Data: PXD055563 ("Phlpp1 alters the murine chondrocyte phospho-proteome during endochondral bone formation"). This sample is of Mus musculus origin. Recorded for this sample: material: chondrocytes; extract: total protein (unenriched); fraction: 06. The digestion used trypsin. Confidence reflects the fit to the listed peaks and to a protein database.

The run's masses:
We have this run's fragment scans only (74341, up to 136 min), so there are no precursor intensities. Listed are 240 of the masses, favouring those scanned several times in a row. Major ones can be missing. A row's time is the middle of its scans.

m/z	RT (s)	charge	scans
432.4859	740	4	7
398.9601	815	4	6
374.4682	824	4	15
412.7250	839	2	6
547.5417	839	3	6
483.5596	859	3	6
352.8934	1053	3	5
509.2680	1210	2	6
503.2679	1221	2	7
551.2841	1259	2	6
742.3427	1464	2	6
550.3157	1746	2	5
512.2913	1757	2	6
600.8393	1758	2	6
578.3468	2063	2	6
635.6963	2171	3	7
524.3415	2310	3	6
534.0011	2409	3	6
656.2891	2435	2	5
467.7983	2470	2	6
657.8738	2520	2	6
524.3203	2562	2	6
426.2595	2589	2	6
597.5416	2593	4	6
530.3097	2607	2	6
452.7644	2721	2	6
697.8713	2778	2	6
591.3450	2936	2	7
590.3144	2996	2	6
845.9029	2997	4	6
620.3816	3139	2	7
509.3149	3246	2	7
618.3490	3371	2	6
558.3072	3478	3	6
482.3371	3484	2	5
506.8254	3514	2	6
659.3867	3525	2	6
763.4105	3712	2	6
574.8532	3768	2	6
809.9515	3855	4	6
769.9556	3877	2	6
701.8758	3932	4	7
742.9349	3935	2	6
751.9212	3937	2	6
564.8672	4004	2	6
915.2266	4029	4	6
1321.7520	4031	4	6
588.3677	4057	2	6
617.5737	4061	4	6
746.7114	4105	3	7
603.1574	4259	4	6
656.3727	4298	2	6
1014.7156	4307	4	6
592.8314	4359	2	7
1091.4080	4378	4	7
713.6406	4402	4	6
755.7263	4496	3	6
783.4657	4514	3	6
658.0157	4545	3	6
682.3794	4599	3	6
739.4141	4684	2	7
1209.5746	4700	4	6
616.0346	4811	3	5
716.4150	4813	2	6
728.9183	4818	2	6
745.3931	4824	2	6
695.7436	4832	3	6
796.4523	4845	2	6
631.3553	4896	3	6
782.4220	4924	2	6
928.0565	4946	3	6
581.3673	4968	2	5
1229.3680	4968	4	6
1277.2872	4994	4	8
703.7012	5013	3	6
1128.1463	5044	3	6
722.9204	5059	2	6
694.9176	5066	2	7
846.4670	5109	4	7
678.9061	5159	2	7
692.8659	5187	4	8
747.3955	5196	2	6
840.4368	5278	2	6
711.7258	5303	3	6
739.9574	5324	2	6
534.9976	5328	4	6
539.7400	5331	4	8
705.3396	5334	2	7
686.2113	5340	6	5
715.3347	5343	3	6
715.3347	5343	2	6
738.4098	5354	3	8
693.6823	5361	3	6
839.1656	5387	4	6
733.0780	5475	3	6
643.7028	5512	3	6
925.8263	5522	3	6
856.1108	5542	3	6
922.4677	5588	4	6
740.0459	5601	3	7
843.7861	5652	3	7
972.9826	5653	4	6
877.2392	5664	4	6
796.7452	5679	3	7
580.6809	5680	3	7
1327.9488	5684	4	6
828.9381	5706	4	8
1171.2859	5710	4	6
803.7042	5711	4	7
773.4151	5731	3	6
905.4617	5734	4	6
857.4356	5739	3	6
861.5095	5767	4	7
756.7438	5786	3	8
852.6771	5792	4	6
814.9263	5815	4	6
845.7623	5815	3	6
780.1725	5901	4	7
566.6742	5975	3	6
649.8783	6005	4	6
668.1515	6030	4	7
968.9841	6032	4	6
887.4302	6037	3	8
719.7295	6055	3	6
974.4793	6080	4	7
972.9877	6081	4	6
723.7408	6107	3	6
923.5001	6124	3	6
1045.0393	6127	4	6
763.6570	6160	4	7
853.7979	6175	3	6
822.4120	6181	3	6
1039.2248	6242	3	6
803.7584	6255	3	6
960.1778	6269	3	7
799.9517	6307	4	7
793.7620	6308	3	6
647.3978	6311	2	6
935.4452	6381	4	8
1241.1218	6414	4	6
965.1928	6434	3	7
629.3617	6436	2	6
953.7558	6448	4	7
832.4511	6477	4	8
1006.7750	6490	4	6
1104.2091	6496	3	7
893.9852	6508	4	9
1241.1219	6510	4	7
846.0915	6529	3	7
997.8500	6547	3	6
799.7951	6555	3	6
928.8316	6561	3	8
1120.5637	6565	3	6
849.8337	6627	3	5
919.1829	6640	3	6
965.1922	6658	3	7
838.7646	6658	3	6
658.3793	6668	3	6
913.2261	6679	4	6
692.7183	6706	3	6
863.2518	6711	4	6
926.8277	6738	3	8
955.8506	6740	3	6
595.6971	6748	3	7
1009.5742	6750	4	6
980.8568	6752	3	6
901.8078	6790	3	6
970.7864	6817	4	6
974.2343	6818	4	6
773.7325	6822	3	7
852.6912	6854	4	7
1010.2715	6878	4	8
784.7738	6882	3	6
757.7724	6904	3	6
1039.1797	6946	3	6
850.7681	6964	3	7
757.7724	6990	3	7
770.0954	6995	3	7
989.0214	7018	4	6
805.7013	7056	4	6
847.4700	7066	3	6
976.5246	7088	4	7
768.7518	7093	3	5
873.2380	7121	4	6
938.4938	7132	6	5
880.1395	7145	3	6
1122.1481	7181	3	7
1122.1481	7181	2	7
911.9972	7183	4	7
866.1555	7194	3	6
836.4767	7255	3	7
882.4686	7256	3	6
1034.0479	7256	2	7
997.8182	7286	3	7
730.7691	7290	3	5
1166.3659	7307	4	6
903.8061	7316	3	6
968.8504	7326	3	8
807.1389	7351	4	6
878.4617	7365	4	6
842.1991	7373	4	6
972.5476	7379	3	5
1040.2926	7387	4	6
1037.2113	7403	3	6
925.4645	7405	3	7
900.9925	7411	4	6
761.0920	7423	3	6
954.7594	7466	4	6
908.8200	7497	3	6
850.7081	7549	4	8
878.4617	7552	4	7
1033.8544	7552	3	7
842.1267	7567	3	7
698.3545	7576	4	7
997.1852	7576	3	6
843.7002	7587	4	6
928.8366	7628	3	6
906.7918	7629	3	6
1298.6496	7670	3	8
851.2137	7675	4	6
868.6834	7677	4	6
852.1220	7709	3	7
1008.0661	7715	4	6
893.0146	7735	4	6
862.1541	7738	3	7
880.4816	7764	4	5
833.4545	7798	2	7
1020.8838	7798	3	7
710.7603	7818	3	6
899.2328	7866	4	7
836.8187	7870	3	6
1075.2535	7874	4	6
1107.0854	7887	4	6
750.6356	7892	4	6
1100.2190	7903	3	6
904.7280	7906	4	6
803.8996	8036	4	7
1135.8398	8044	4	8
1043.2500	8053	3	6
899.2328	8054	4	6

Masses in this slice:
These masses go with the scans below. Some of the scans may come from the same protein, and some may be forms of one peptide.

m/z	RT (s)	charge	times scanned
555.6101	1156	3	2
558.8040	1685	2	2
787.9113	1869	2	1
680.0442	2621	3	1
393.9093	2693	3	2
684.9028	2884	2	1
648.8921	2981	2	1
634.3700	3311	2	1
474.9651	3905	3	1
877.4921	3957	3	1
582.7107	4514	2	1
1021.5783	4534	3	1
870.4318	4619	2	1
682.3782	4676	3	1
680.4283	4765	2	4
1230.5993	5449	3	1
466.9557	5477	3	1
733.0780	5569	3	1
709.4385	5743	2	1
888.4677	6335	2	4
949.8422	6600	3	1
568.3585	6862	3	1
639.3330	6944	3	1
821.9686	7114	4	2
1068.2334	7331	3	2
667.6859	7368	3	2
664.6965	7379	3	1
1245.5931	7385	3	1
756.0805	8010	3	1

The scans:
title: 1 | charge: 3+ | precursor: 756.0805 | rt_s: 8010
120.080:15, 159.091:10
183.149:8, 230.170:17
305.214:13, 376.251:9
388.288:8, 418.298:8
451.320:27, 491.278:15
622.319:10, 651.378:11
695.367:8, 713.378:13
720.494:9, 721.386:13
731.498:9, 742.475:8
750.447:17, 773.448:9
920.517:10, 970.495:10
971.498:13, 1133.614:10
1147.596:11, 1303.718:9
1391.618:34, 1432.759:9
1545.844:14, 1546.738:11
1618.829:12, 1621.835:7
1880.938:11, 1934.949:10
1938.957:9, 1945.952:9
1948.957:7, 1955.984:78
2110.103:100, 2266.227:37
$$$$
Proposed peptide: (+304.21)-ADMVIEAVFEDLGVK(+304.21), carrying a sodium ion in place of a proton (+21.982 Da) at an undetermined site, probability 90%
Marked peaks: [(2266.227, "precursor"), (451.320, "y1"), (491.278, "b2"), (120.080, "F immonium"), (1545.844, "y11"), (305.214, "intact tag"), (721.386, "b4"), (1546.738, "b11"), (622.319, "b3"), (1133.614, "b8"), (1432.759, "y10"), (720.494, "y4"), (376.251, "b1"), (1303.718, "y9")]

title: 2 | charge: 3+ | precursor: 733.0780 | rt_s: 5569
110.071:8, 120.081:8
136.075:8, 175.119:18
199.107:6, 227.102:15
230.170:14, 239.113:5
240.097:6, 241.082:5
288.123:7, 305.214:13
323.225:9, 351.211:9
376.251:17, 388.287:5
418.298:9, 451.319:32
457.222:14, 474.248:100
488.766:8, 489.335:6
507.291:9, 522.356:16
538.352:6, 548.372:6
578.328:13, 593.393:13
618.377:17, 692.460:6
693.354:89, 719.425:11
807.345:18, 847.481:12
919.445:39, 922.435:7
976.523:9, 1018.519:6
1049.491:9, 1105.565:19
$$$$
Proposed peptide: (+304.21)-LAETQEEISAEVAAK(+304.21), probability 99%
Marked peaks: [(451.319, "y1"), (1105.565, "b7"), (618.377, "b3"), (522.356, "y2"), (593.393, "y3"), (305.214, "intact tag"), (847.481, "b5"), (719.425, "b4"), (976.523, "b6"), (418.298, "b1"), (489.335, "b2"), (692.460, "y4")]
Likely interfering peptide: (+304.21)-AMADPEVQQIMSDPAMR (3+), giving y1 175.119, y4 474.248, b2 507.291, b3 578.328, b4 693.354, y7 807.345, b6 919.445, b7 1018.519

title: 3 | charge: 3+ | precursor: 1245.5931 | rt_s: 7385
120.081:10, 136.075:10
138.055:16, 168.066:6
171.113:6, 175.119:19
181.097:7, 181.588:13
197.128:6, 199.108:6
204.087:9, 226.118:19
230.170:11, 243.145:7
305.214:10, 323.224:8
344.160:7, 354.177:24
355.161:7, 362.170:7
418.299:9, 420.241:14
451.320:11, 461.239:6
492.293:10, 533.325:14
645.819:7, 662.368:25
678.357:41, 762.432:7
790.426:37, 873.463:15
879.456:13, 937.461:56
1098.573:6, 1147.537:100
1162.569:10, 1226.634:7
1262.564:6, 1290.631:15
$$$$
Proposed peptide: (+304.21)-DIEQM(+15.99)PQQPTYVQALFDFDPQEDGELGFR picked at isotope +1, probability 90%
Marked peaks: [(1147.537, "y10"), (937.461, "b5"), (678.357, "y6"), (790.426, "b4"), (662.368, "b3"), (354.177, "internal-PQQ"), (175.119, "y1"), (226.118, "internal-PQ"), (873.463, "b5-64"), (1290.631, "b8"), (420.241, "b1"), (533.325, "b2"), (120.081, "F immonium"), (136.075, "Y immonium"), (305.214, "intact tag"), (1162.569, "b7"), (492.293, "y4"), (1226.634, "b8-64"), (762.432, "a4"), (181.097, "internal-PT-18"), (362.170, "internal-PTY"), (355.161, "internal-PQE"), (344.160, "internal-PTY-18"), (171.113, "internal-LG"), (1262.564, "y11"), (461.239, "internal-PTYV"), (1098.573, "b7-64"), (199.108, "internal-PT")]

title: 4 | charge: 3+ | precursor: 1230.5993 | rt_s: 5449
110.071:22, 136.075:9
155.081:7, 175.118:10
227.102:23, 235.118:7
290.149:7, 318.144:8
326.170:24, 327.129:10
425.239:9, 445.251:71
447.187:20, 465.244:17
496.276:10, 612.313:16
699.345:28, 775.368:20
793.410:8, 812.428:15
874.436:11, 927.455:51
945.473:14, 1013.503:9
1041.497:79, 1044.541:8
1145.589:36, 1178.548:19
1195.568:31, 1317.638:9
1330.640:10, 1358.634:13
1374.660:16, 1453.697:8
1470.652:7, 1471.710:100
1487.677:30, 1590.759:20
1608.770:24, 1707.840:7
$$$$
Proposed peptide: (+304.21)-C(+57.02)FSIDNPGYEPEVVAVHPGGDTVAVGGTDGNVR, probability 99%
Marked peaks: [(1471.710, "y16"), (1041.497, "b6"), (445.251, "y4"), (927.455, "b5"), (1145.589, "y12"), (1195.568, "b8"), (1487.677, "b10"), (699.345, "b3"), (326.170, "internal-PEV"), (1608.770, "y17"), (227.102, "internal-EP"), (110.071, "H immonium"), (447.187, "internal-PGYE"), (1590.759, "y17-18"), (775.368, "y8"), (1178.548, "b8-17"), (465.244, "b1"), (1374.660, "y15"), (612.313, "b2"), (812.428, "b4"), (945.473, "y10"), (1358.634, "b9"), (874.436, "y9"), (175.118, "y1"), (496.276, "internal-PEVVA"), (1330.640, "a9"), (327.129, "internal-DNP"), (136.075, "Y immonium"), (1317.638, "y14"), (1013.503, "a6"), (425.239, "internal-PEVV"), (1044.541, "y11"), (1453.697, "y16-18"), (318.144, "internal-PGY"), (235.118, "internal-HP"), (1470.652, "b10-17"), (155.081, "internal-PG"), (1707.840, "y18")]

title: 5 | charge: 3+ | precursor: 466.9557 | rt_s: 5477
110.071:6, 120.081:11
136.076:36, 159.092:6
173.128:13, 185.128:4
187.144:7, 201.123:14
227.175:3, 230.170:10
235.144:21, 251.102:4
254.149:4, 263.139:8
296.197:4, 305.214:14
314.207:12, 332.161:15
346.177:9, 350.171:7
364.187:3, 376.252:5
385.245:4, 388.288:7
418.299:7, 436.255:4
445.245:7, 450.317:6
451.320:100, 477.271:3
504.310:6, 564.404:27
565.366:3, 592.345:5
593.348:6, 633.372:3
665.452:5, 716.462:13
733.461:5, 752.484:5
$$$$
Proposed peptide: VYSILASTLK(+304.21), probability 99%
Marked peaks: [(451.320, "y1"), (136.076, "Y immonium"), (564.404, "y2"), (235.144, "a2"), (332.161, "b3-18"), (201.123, "internal-SI"), (305.214, "intact tag"), (173.128, "internal-SI-28"), (314.207, "internal-SIL"), (346.177, "internal-YSI-18"), (263.139, "b2"), (445.245, "b4-18"), (350.171, "b3"), (665.452, "y3"), (752.484, "y4"), (296.197, "internal-SIL-18"), (385.245, "internal-SILA"), (185.128, "internal-LA"), (251.102, "internal-YS"), (227.175, "internal-IL"), (364.187, "internal-YSI"), (477.271, "internal-YSIL")]

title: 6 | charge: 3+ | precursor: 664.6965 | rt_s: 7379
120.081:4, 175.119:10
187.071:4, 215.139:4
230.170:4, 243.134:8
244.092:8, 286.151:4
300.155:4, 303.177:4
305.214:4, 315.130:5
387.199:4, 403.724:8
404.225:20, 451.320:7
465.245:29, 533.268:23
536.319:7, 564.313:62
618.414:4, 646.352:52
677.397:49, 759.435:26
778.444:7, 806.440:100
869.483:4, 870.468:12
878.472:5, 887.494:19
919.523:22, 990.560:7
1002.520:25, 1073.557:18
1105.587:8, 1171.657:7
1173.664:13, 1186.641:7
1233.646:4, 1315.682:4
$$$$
Proposed peptide: (+304.21)-C(+57.02)VLELADQILETQR, probability 99%
Marked peaks: [(806.440, "b4"), (564.313, "b2"), (646.352, "y5"), (677.397, "b3"), (465.245, "b1"), (759.435, "y6"), (1002.520, "y8"), (533.268, "y4"), (919.523, "b5"), (404.225, "y3"), (887.494, "y7"), (1073.557, "y9"), (870.468, "y7-17"), (175.119, "y1"), (1105.587, "b7"), (243.134, "internal-LE"), (244.092, "internal-DQ"), (990.560, "b6"), (536.319, "a2"), (1186.641, "y10"), (778.444, "a4"), (315.130, "internal-ADQ"), (387.199, "y3-17"), (286.151, "y2-17"), (187.071, "internal-AD"), (869.483, "y7-18"), (1315.682, "y11"), (303.177, "y2"), (215.139, "internal-LE-28"), (305.214, "intact tag"), (300.155, "internal-LAD"), (1233.646, "b8")]

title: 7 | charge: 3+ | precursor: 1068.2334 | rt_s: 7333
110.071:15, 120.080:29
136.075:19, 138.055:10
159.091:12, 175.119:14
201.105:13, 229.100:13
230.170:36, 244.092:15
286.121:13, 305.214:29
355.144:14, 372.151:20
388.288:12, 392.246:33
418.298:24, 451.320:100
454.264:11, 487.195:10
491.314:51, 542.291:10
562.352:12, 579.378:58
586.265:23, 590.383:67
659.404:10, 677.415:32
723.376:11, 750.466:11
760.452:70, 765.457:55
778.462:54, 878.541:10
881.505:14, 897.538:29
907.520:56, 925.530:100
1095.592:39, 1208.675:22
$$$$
Proposed peptide: (+304.21)-SVVSTFPMGSNVLDQQLGC(+57.02)LWQK(+304.21), probability 99%
Marked peaks: [(451.320, "y1"), (925.530, "b6"), (760.452, "b5-18"), (590.383, "b3"), (579.378, "y2"), (907.520, "b6-18"), (765.457, "y3"), (778.462, "b5"), (491.314, "b2"), (1095.592, "y6"), (392.246, "b1"), (677.415, "b4"), (305.214, "intact tag"), (120.080, "F immonium"), (897.538, "a6"), (586.265, "internal-PMGSNV"), (1208.675, "y7"), (372.151, "internal-DQQ"), (244.092, "internal-DQ"), (201.105, "internal-PM-28"), (286.121, "internal-PMG"), (229.100, "internal-PM"), (562.352, "y2-17"), (159.091, "W immonium"), (750.466, "a5"), (878.541, "y4"), (487.195, "internal-PMGSN"), (659.404, "b4-18")]

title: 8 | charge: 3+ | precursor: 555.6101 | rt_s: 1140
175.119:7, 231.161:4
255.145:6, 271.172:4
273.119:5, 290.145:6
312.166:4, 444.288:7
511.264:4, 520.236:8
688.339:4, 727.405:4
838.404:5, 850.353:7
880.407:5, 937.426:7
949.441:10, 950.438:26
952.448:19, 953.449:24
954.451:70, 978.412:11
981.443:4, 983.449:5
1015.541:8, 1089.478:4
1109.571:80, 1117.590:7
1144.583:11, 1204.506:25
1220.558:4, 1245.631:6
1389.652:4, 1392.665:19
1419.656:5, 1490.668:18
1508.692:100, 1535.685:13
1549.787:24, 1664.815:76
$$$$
Proposed peptide: (+304.21)-RPEGASNETERD, probability 90%
Marked peaks: [(1664.815, "precursor"), (1204.506, "y11"), (978.412, "y9"), (520.236, "y4"), (850.353, "y7"), (290.145, "y2"), (273.119, "y2-17"), (727.405, "b4-17"), (688.339, "b10^2"), (231.161, "b1^2"), (271.172, "b2-17^2")]

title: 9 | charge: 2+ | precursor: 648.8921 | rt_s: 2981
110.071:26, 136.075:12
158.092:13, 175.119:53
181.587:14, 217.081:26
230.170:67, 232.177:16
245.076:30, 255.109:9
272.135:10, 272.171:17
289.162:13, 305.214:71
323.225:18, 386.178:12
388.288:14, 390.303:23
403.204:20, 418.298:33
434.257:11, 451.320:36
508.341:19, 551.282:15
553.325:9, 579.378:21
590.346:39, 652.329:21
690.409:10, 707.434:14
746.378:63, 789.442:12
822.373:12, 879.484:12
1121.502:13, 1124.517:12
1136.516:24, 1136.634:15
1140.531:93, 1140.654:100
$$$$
Proposed peptide: (+304.21)-LGDQAGK(+304.21), probability 99%
Marked peaks: [(305.214, "intact tag"), (590.346, "b3"), (451.320, "y1"), (418.298, "b1"), (390.303, "a1"), (579.378, "y3"), (508.341, "y2"), (707.434, "y4"), (879.484, "y6"), (789.442, "b5"), (690.409, "y4-17")]

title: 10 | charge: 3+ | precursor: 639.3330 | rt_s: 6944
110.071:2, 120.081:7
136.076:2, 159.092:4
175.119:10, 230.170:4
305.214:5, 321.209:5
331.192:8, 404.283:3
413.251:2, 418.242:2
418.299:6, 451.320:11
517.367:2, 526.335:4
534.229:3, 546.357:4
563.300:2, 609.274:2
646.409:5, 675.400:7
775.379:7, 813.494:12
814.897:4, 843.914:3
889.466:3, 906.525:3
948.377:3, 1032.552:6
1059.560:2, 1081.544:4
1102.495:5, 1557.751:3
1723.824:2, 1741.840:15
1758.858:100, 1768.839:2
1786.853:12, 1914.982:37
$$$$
Proposed peptide: (+304.21)-SLNSEMDNILANLR, carrying a sodium ion in place of a proton (+21.982 Da) at an undetermined site, probability 40%
Marked peaks: [(1741.840, "b13"), (813.494, "y7"), (175.119, "y1"), (305.214, "intact tag"), (1059.560, "y9")]

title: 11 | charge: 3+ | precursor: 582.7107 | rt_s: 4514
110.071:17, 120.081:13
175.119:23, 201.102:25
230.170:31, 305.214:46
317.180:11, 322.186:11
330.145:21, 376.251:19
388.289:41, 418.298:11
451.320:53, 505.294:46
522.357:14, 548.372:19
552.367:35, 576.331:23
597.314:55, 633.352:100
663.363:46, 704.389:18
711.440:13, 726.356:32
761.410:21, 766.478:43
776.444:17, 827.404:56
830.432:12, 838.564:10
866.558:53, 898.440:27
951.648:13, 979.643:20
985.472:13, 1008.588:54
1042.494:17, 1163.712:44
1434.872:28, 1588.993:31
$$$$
Proposed peptide: (+304.21)-K(+304.21)EIPFAK(+304.21) picked at isotope +1, probability 98%
Marked peaks: [(451.320, "y1"), (866.558, "b2"), (305.214, "intact tag"), (766.478, "y4"), (979.643, "b3"), (522.357, "y2"), (951.648, "a3"), (120.081, "F immonium"), (838.564, "a2")]

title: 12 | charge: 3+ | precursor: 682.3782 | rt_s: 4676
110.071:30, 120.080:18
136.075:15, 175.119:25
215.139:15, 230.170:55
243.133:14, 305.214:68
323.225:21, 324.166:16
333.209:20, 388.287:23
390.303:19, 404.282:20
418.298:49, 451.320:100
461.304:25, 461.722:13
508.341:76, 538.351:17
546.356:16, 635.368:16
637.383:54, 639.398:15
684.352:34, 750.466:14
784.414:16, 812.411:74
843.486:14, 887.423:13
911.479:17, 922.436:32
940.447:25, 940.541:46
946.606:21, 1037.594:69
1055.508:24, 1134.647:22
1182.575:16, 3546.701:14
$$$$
Proposed peptide: (+304.21)-SYEQVPPPGFTSK(+304.21), probability 99%
Marked peaks: [(451.320, "y1"), (812.411, "b4"), (1037.594, "y7"), (305.214, "intact tag"), (940.541, "y6"), (684.352, "b3"), (1134.647, "y8"), (120.080, "F immonium"), (538.351, "y2"), (911.479, "b5"), (784.414, "a4"), (136.075, "Y immonium"), (639.398, "y3"), (843.486, "y5")]

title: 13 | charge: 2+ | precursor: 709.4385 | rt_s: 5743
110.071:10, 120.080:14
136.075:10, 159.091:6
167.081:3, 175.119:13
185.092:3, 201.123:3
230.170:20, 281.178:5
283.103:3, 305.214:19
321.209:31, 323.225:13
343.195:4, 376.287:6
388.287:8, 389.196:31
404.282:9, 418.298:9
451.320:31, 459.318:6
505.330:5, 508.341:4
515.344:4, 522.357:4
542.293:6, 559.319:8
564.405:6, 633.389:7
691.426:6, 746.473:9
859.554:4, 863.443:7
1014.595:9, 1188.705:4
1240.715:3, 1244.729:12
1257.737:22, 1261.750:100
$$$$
Proposed peptide: (+304.21)-VTQLLPSISR, probability 99%
Marked peaks: [(305.214, "intact tag"), (175.119, "y1"), (404.282, "b1"), (746.473, "b4"), (1014.595, "y9"), (559.319, "y5"), (633.389, "b3"), (376.287, "a1"), (542.293, "y5-17"), (505.330, "b2"), (859.554, "b5")]

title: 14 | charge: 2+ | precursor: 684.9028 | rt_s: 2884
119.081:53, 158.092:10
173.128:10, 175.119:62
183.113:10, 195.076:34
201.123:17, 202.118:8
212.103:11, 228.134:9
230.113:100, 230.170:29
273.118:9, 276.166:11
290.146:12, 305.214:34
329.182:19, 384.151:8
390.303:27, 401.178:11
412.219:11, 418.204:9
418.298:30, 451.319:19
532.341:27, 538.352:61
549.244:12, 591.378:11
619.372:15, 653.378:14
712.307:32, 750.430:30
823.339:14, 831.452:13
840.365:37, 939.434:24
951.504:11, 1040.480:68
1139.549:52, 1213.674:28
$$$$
Proposed peptide: (+304.21)-INSPN(+0.98)SK(+304.21), probability 99%
Marked peaks: [(538.352, "y2"), (305.214, "intact tag"), (418.298, "b1"), (750.430, "y4"), (390.303, "a1"), (532.341, "b2"), (451.319, "y1"), (619.372, "b3"), (653.378, "y3"), (831.452, "b5"), (591.378, "a3"), (951.504, "y6")]

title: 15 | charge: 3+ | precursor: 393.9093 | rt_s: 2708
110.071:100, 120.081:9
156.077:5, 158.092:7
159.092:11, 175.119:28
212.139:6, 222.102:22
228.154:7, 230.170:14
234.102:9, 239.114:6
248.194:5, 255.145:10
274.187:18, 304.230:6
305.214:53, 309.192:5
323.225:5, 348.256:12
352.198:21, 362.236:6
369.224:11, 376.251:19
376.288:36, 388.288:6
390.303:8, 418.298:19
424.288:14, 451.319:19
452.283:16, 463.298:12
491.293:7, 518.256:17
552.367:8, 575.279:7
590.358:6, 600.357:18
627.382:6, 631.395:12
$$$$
Proposed peptide: unassigned

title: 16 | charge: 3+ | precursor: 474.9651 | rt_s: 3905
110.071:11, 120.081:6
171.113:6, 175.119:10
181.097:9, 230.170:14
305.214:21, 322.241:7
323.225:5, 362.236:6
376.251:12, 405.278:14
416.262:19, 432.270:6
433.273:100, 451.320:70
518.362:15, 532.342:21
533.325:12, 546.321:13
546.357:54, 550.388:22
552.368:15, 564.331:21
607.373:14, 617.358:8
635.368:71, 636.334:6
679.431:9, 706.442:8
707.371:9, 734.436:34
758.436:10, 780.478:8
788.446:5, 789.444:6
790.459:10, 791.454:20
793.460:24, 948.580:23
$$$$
Proposed peptide: (+304.21)-QIPTEVK(+304.21), probability 99%
Marked peaks: [(433.273, "b1"), (451.320, "y1"), (546.357, "b2"), (550.388, "y2"), (305.214, "intact tag"), (518.362, "a2"), (405.278, "a1"), (679.431, "y3"), (780.478, "y4")]

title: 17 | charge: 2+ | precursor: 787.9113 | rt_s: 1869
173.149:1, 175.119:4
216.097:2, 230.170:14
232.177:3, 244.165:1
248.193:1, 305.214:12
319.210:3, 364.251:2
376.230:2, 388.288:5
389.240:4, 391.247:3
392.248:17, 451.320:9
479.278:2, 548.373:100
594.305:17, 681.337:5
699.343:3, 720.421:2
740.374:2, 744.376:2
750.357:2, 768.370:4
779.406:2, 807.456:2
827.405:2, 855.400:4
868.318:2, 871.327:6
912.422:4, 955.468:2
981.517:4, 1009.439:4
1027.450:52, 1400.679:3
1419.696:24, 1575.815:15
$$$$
Proposed peptide: (+304.21)-SSDSSSGDPK(+304.21), probability 99%
Marked peaks: [(548.373, "y2"), (1027.450, "b8"), (392.248, "b1"), (594.305, "b3"), (305.214, "intact tag"), (451.320, "y1"), (681.337, "b4"), (768.370, "b5"), (1009.439, "b8-18"), (855.400, "b6"), (981.517, "y7"), (912.422, "b7"), (827.405, "a6"), (479.278, "b2"), (740.374, "a5"), (364.251, "a1"), (807.456, "y5"), (720.421, "y4"), (779.406, "precursor-17^2"), (750.357, "b5-18")]

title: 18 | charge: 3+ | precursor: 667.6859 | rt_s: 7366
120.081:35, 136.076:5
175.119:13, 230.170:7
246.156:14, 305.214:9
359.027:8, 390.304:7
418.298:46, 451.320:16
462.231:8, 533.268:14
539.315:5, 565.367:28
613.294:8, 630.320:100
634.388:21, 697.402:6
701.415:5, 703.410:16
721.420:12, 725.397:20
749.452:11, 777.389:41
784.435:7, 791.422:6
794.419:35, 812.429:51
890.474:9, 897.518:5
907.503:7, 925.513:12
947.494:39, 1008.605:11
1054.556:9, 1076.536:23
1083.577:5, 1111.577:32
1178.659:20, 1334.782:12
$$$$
Proposed peptide: (+304.21)-LFC(+57.02)SLEGLFPASEAR, probability 99%
Marked peaks: [(630.320, "y6"), (812.429, "b4"), (418.298, "b1"), (777.389, "y7"), (947.494, "y9"), (120.081, "F immonium"), (794.419, "b4-18"), (1111.577, "b7"), (565.367, "b2"), (1076.536, "y10"), (725.397, "b3"), (246.156, "y2"), (533.268, "y5"), (175.119, "y1"), (925.513, "b5"), (1054.556, "b6"), (890.474, "y8"), (305.214, "intact tag"), (613.294, "y6-17"), (462.231, "y4"), (907.503, "b5-18"), (784.435, "a4"), (390.304, "a1"), (697.402, "a3"), (897.518, "a5"), (1083.577, "a7")]

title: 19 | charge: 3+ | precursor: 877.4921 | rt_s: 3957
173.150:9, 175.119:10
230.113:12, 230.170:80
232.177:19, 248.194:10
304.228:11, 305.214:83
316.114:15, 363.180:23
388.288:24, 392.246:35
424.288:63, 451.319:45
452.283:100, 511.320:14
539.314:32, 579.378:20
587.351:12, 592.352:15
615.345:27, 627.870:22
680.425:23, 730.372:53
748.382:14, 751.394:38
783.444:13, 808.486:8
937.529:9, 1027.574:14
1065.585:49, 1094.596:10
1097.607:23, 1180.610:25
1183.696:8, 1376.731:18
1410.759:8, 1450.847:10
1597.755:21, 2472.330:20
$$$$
Proposed peptide: (+304.21)-SFPDK(+304.21)APVN(+0.98)GAEQTQK(+304.21), probability 99%
Marked peaks: [(305.214, "intact tag"), (1065.585, "y7"), (451.319, "y1"), (751.394, "b4"), (392.246, "b1"), (539.314, "b2"), (1180.610, "y8"), (680.425, "y3"), (627.870, "b6^2"), (579.378, "y2"), (1376.731, "y10"), (592.352, "b5^2"), (511.320, "a2"), (783.444, "b9^2"), (1450.847, "b8"), (937.529, "y5"), (808.486, "y4"), (1183.696, "b5")]

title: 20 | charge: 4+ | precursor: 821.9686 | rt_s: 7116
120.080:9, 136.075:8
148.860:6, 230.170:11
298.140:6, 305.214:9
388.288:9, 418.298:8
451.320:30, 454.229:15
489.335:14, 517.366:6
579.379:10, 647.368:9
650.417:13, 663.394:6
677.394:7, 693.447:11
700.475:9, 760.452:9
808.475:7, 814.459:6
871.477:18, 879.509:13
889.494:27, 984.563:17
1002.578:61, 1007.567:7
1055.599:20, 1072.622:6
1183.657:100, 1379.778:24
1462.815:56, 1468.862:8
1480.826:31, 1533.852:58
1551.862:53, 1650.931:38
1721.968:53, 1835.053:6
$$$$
Proposed peptide: (+304.21)-MQLHGIAQPVTAVALAATSLQADK(+304.21)EI, probability 99%
Marked peaks: [(1183.657, "b8"), (1533.852, "b12-18"), (1462.815, "b11-18"), (1721.968, "b14"), (1551.862, "b12"), (1650.931, "b13"), (1480.826, "b11"), (1379.778, "b10"), (1055.599, "b7"), (871.477, "b5"), (984.563, "b6"), (879.509, "y5"), (693.447, "y3"), (305.214, "intact tag"), (808.475, "y4"), (1007.567, "y6"), (677.394, "b3"), (814.459, "b4"), (1835.053, "b15")]

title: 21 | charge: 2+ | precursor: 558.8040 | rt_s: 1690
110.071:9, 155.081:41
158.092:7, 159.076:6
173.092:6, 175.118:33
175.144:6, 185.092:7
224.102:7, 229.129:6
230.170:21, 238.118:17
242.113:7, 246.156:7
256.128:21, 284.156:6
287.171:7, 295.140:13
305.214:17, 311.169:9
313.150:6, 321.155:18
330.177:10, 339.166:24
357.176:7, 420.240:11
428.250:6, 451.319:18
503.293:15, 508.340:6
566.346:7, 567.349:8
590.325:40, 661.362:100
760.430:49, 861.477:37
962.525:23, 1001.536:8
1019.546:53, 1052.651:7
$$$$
Proposed peptide: unidentified

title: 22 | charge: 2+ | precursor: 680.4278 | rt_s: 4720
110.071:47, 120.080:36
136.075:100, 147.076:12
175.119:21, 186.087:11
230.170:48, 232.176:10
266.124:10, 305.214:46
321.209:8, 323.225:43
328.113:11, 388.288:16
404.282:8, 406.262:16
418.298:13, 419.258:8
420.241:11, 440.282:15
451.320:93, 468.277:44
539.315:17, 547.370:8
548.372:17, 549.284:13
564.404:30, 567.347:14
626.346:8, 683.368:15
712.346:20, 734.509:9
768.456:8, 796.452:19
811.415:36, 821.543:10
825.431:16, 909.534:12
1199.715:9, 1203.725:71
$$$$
Proposed peptide: (+304.21)-YASGLLK(+304.21), probability 99%
Marked peaks: [(136.075, "Y immonium"), (451.320, "y1"), (305.214, "intact tag"), (468.277, "b1"), (564.404, "y2"), (796.452, "b5"), (539.315, "b2"), (683.368, "b4"), (440.282, "a1"), (909.534, "b6"), (821.543, "y5"), (734.509, "y4"), (626.346, "b3"), (768.456, "a5")]

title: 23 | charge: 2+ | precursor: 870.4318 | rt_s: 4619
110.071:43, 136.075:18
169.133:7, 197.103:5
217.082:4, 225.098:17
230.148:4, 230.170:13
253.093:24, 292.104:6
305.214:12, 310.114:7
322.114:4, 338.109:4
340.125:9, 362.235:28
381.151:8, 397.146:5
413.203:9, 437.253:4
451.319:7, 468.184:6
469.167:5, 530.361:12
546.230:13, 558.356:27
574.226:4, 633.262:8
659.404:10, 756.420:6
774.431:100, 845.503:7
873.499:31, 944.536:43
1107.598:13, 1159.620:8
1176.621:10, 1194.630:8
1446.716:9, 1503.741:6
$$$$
Proposed peptide: (+304.21)-GPVTDVAYSHDGAF, probability 99%
Marked peaks: [(774.431, "b5"), (110.071, "H immonium"), (944.536, "b7"), (873.499, "b6"), (362.235, "b1"), (558.356, "b3"), (253.093, "internal-HD"), (136.075, "Y immonium"), (225.098, "internal-SH"), (546.230, "y5"), (1107.598, "b8"), (305.214, "intact tag"), (530.361, "a3"), (1176.621, "b9-18"), (659.404, "b4"), (1446.716, "b11"), (413.203, "internal-PVTD"), (340.125, "internal-SHD"), (1194.630, "b9"), (633.262, "y6"), (381.151, "internal-HDGA"), (845.503, "a6"), (310.114, "internal-HDG"), (756.420, "b5-18"), (1503.741, "b12"), (197.103, "internal-SH-28"), (397.146, "internal-SHDG"), (217.082, "internal-TD"), (322.114, "internal-SHD-18")]

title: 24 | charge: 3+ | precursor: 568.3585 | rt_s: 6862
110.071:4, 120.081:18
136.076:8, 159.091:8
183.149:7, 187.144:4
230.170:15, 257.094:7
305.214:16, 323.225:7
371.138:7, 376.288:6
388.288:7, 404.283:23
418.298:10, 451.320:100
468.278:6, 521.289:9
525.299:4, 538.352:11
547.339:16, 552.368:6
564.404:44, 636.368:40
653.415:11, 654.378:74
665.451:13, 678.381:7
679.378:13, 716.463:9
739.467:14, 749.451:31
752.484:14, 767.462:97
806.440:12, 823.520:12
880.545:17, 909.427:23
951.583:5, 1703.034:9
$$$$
Compared with scan 5, the neutral mass is about 304.21 Da heavier. Recurring here: that scan's y1, y2, y3 and y4. Shifted by that mass: that scan's b3 to 654.378.
Proposed peptide: (+304.21)-VYSILASTLK(+304.21), probability 99%
Marked peaks: [(451.320, "y1"), (767.462, "b4"), (654.378, "b3"), (564.404, "y2"), (636.368, "b3-18"), (749.451, "b4-18"), (404.283, "b1"), (880.545, "b5"), (305.214, "intact tag"), (739.467, "a4"), (752.484, "y4"), (665.451, "y3"), (823.520, "y5"), (136.076, "Y immonium"), (376.288, "a1"), (951.583, "b6")]

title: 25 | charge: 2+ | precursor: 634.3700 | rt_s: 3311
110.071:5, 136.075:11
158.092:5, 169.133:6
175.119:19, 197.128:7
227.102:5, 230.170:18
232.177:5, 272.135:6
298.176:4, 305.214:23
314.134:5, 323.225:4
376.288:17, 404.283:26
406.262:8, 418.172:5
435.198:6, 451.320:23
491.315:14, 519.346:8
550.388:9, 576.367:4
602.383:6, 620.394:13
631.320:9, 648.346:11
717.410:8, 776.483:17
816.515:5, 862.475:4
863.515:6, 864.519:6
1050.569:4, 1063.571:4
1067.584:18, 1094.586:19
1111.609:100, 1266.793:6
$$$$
Proposed peptide: (+304.21)-TITPVYNR, probability 99%
Marked peaks: [(305.214, "intact tag"), (175.119, "y1"), (620.394, "b3"), (136.075, "Y immonium"), (648.346, "y5"), (631.320, "y5-17"), (519.346, "b2"), (406.262, "b1"), (272.135, "y2-17"), (602.383, "b3-18"), (435.198, "y3-17"), (158.092, "y1-17"), (816.515, "b5"), (862.475, "y7"), (298.176, "internal-TPV")]

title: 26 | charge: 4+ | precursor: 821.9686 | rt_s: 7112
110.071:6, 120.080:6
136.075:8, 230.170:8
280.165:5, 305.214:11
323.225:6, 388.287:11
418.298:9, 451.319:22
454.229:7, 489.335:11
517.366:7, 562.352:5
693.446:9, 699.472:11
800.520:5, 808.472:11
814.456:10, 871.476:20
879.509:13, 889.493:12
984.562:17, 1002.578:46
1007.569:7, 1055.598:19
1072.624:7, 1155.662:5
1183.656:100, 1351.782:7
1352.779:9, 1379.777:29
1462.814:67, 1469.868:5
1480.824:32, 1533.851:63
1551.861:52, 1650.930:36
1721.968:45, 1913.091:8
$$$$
The same precursor as scan 20 and at about the same time. The peaks in common include that scan's b11, b12, b13, b14, y3, y4, y5 and y6.
Proposed peptide: (+304.21)-MQLHGIAQPVTAVALAATSLQADK(+304.21)EI, probability 99%
Marked peaks: [(1183.656, "b8"), (1462.814, "b11-18"), (1533.851, "b12-18"), (1551.861, "b12"), (1721.968, "b14"), (1650.930, "b13"), (1480.824, "b11"), (1379.777, "b10"), (871.476, "b5"), (1055.598, "b7"), (984.562, "b6"), (879.509, "y5"), (305.214, "intact tag"), (808.472, "y4"), (814.456, "b4"), (693.446, "y3"), (1352.779, "a10 iso1"), (1351.782, "a10"), (1007.569, "y6"), (110.071, "H immonium"), (562.352, "internal-K(+304.21)E"), (1155.662, "a8")]

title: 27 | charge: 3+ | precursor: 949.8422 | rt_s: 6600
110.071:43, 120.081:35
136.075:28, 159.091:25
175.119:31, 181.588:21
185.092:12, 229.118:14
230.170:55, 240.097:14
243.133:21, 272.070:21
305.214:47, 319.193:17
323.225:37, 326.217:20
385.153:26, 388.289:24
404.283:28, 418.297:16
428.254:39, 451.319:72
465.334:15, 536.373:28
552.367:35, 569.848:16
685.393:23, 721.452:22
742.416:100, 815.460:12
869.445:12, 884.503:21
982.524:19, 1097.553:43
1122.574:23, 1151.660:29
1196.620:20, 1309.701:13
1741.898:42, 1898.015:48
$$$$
Proposed peptide: unidentified

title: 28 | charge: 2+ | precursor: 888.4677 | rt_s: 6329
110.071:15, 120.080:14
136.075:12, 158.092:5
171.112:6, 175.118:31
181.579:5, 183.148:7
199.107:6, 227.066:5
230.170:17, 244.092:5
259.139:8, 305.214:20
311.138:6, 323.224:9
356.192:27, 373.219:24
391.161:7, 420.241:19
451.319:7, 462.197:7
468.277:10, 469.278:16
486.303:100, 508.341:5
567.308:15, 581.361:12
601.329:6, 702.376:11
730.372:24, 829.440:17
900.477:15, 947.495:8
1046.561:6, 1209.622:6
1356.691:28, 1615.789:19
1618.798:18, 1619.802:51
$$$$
Proposed peptide: (+304.21)-DFYVAFQDLPTR, probability 99%
Marked peaks: [(486.303, "y4"), (175.118, "y1"), (1356.691, "y11"), (356.192, "y3-17"), (730.372, "b3"), (373.219, "y3"), (305.214, "intact tag"), (420.241, "b1"), (829.440, "b4"), (469.278, "y4-17"), (900.477, "b5"), (567.308, "b2"), (120.080, "F immonium"), (136.075, "Y immonium"), (702.376, "a3"), (259.139, "y2-17"), (947.495, "y8"), (391.161, "internal-FQD"), (462.197, "internal-AFQD"), (1046.561, "y9"), (199.107, "internal-PT"), (311.138, "internal-FY"), (1209.622, "y10"), (171.112, "internal-VA"), (601.329, "y5"), (158.092, "y1-17"), (244.092, "internal-QD")]

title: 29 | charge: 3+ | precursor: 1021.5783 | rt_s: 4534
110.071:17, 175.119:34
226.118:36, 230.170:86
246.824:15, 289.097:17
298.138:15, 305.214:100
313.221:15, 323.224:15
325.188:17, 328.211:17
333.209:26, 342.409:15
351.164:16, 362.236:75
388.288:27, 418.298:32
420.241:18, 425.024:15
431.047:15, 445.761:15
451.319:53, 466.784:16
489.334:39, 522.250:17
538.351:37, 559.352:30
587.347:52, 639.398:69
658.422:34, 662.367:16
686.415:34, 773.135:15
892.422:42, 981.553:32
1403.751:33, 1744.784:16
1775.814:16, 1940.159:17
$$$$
Proposed peptide: not identified

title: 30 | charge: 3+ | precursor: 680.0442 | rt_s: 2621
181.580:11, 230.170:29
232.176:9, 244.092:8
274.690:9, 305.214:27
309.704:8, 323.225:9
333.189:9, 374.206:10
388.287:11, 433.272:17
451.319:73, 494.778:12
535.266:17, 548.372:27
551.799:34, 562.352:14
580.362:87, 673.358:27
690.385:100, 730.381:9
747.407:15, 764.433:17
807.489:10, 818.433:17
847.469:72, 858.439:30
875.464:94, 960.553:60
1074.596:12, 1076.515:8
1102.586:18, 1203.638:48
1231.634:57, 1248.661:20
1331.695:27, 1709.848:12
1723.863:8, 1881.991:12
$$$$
Proposed peptide: (+304.21)-RGGDGQINEQVEK(+304.21), probability 99%
Marked peaks: [(690.385, "b4"), (875.464, "b6"), (580.362, "y2"), (451.319, "y1"), (847.469, "a6"), (1231.634, "b9"), (1203.638, "a9"), (551.799, "b8^2"), (858.439, "b6-17"), (305.214, "intact tag"), (673.358, "b4-17"), (1102.586, "b8"), (747.407, "b5"), (562.352, "y2-18"), (1074.596, "a8"), (494.778, "b7^2"), (374.206, "b5^2"), (807.489, "y4"), (730.381, "b5-17"), (244.092, "internal-NE")]

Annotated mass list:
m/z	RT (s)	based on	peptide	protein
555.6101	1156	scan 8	(+304.21)-RPEGASNETERD	Pex14
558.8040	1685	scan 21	unlabelled	-
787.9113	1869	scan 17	(+304.21)-SSDSSSGDPK(+304.21)	a variant or close relative of Tjp1
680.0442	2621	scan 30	(+304.21)-RGGDGQINEQVEK(+304.21)	Pex14
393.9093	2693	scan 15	unlabelled	-
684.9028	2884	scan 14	(+304.21)-INSPN(+0.98)SK(+304.21)	Hadha
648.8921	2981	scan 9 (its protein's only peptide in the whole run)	(+304.21)-LGDQAGK(+304.21)	Colec12 (rests on one peptide)
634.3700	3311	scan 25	(+304.21)-TITPVYNR	Tjp1
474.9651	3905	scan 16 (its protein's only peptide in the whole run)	(+304.21)-QIPTEVK(+304.21)	Fundc2 (rests on one peptide)
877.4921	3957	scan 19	(+304.21)-SFPDK(+304.21)APVN(+0.98)GAEQTQK(+304.21)	Tjp1
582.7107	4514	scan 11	(+304.21)-K(+304.21)EIPFAK(+304.21) picked at isotope +1	Mcm6
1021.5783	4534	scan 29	unlabelled	-
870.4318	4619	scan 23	(+304.21)-GPVTDVAYSHDGAF	Wdr1
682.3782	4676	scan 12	(+304.21)-SYEQVPPPGFTSK(+304.21)	Tjp1
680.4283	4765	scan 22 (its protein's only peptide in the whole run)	(+304.21)-YASGLLK(+304.21)	Dvl2 (rests on one peptide)
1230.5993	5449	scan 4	(+304.21)-C(+57.02)FSIDNPGYEPEVVAVHPGGDTVAVGGTDGNVR	Wdr1
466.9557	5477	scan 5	VYSILASTLK(+304.21)	Wdr1
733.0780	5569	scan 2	(+304.21)-LAETQEEISAEVAAK(+304.21)	Luc7l2
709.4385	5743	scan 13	(+304.21)-VTQLLPSISR	Rft1
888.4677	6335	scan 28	(+304.21)-DFYVAFQDLPTR	Mcm6
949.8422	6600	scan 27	unlabelled	-
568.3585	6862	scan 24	(+304.21)-VYSILASTLK(+304.21)	Wdr1
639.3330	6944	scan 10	(+304.21)-SLNSEMDNILANLR with a sodium ion in place of a proton (+21.982 Da) (unlocalised) (only a guess)	Hadha, if the peptide is right
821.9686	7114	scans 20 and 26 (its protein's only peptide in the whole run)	(+304.21)-MQLHGIAQPVTAVALAATSLQADK(+304.21)EI	Gabpa (rests on one peptide)
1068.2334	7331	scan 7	(+304.21)-SVVSTFPMGSNVLDQQLGC(+57.02)LWQK(+304.21)	Wdr1
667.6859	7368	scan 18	(+304.21)-LFC(+57.02)SLEGLFPASEAR	Icam1
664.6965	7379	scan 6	(+304.21)-C(+57.02)VLELADQILETQR	Icam1
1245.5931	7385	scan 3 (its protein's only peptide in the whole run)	(+304.21)-DIEQM(+15.99)PQQPTYVQALFDFDPQEDGELGFR picked at isotope +1	Grb2 (rests on one peptide)
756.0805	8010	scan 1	(+304.21)-ADMVIEAVFEDLGVK(+304.21) + a sodium ion in place of a proton (+21.982 Da) (site open)	Hadha

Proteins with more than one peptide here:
- Scans 1 and 14: 2 peptides of Trifunctional enzyme subunit alpha, mitochondrial (Hadha, Q8BMS1). These scans cover residues 54-60 and 441-455 of its 763 residues. Scan 10 may belong here too.
- Scans 4, 5, 7, 23 and 24: 4 peptides of WD repeat-containing protein 1 (Wdr1, O88342). These scans cover residues 267-289, 438-480 and 490-503 of its 606 residues.
- Scans 6 and 18: 2 peptides of Intercellular adhesion molecule 1 (Icam1, P13597). These scans cover residues 237-251 and 292-305 of its 537 residues.
- Scans 8 and 30: 2 peptides of Peroxisomal membrane protein PEX14 (Pex14, Q9R0A0). These scans cover residues 350-362 and 365-376 of its 376 residues.
- Scans 11 and 28: 2 peptides of DNA replication licensing factor MCM6 (Mcm6, P97311). These scans cover residues 102-120 of its 821 residues.
- Scans 12, 17, 19 and 25: 4 peptides of Tight junction protein 1 (Tjp1, P39447) or of its close relatives.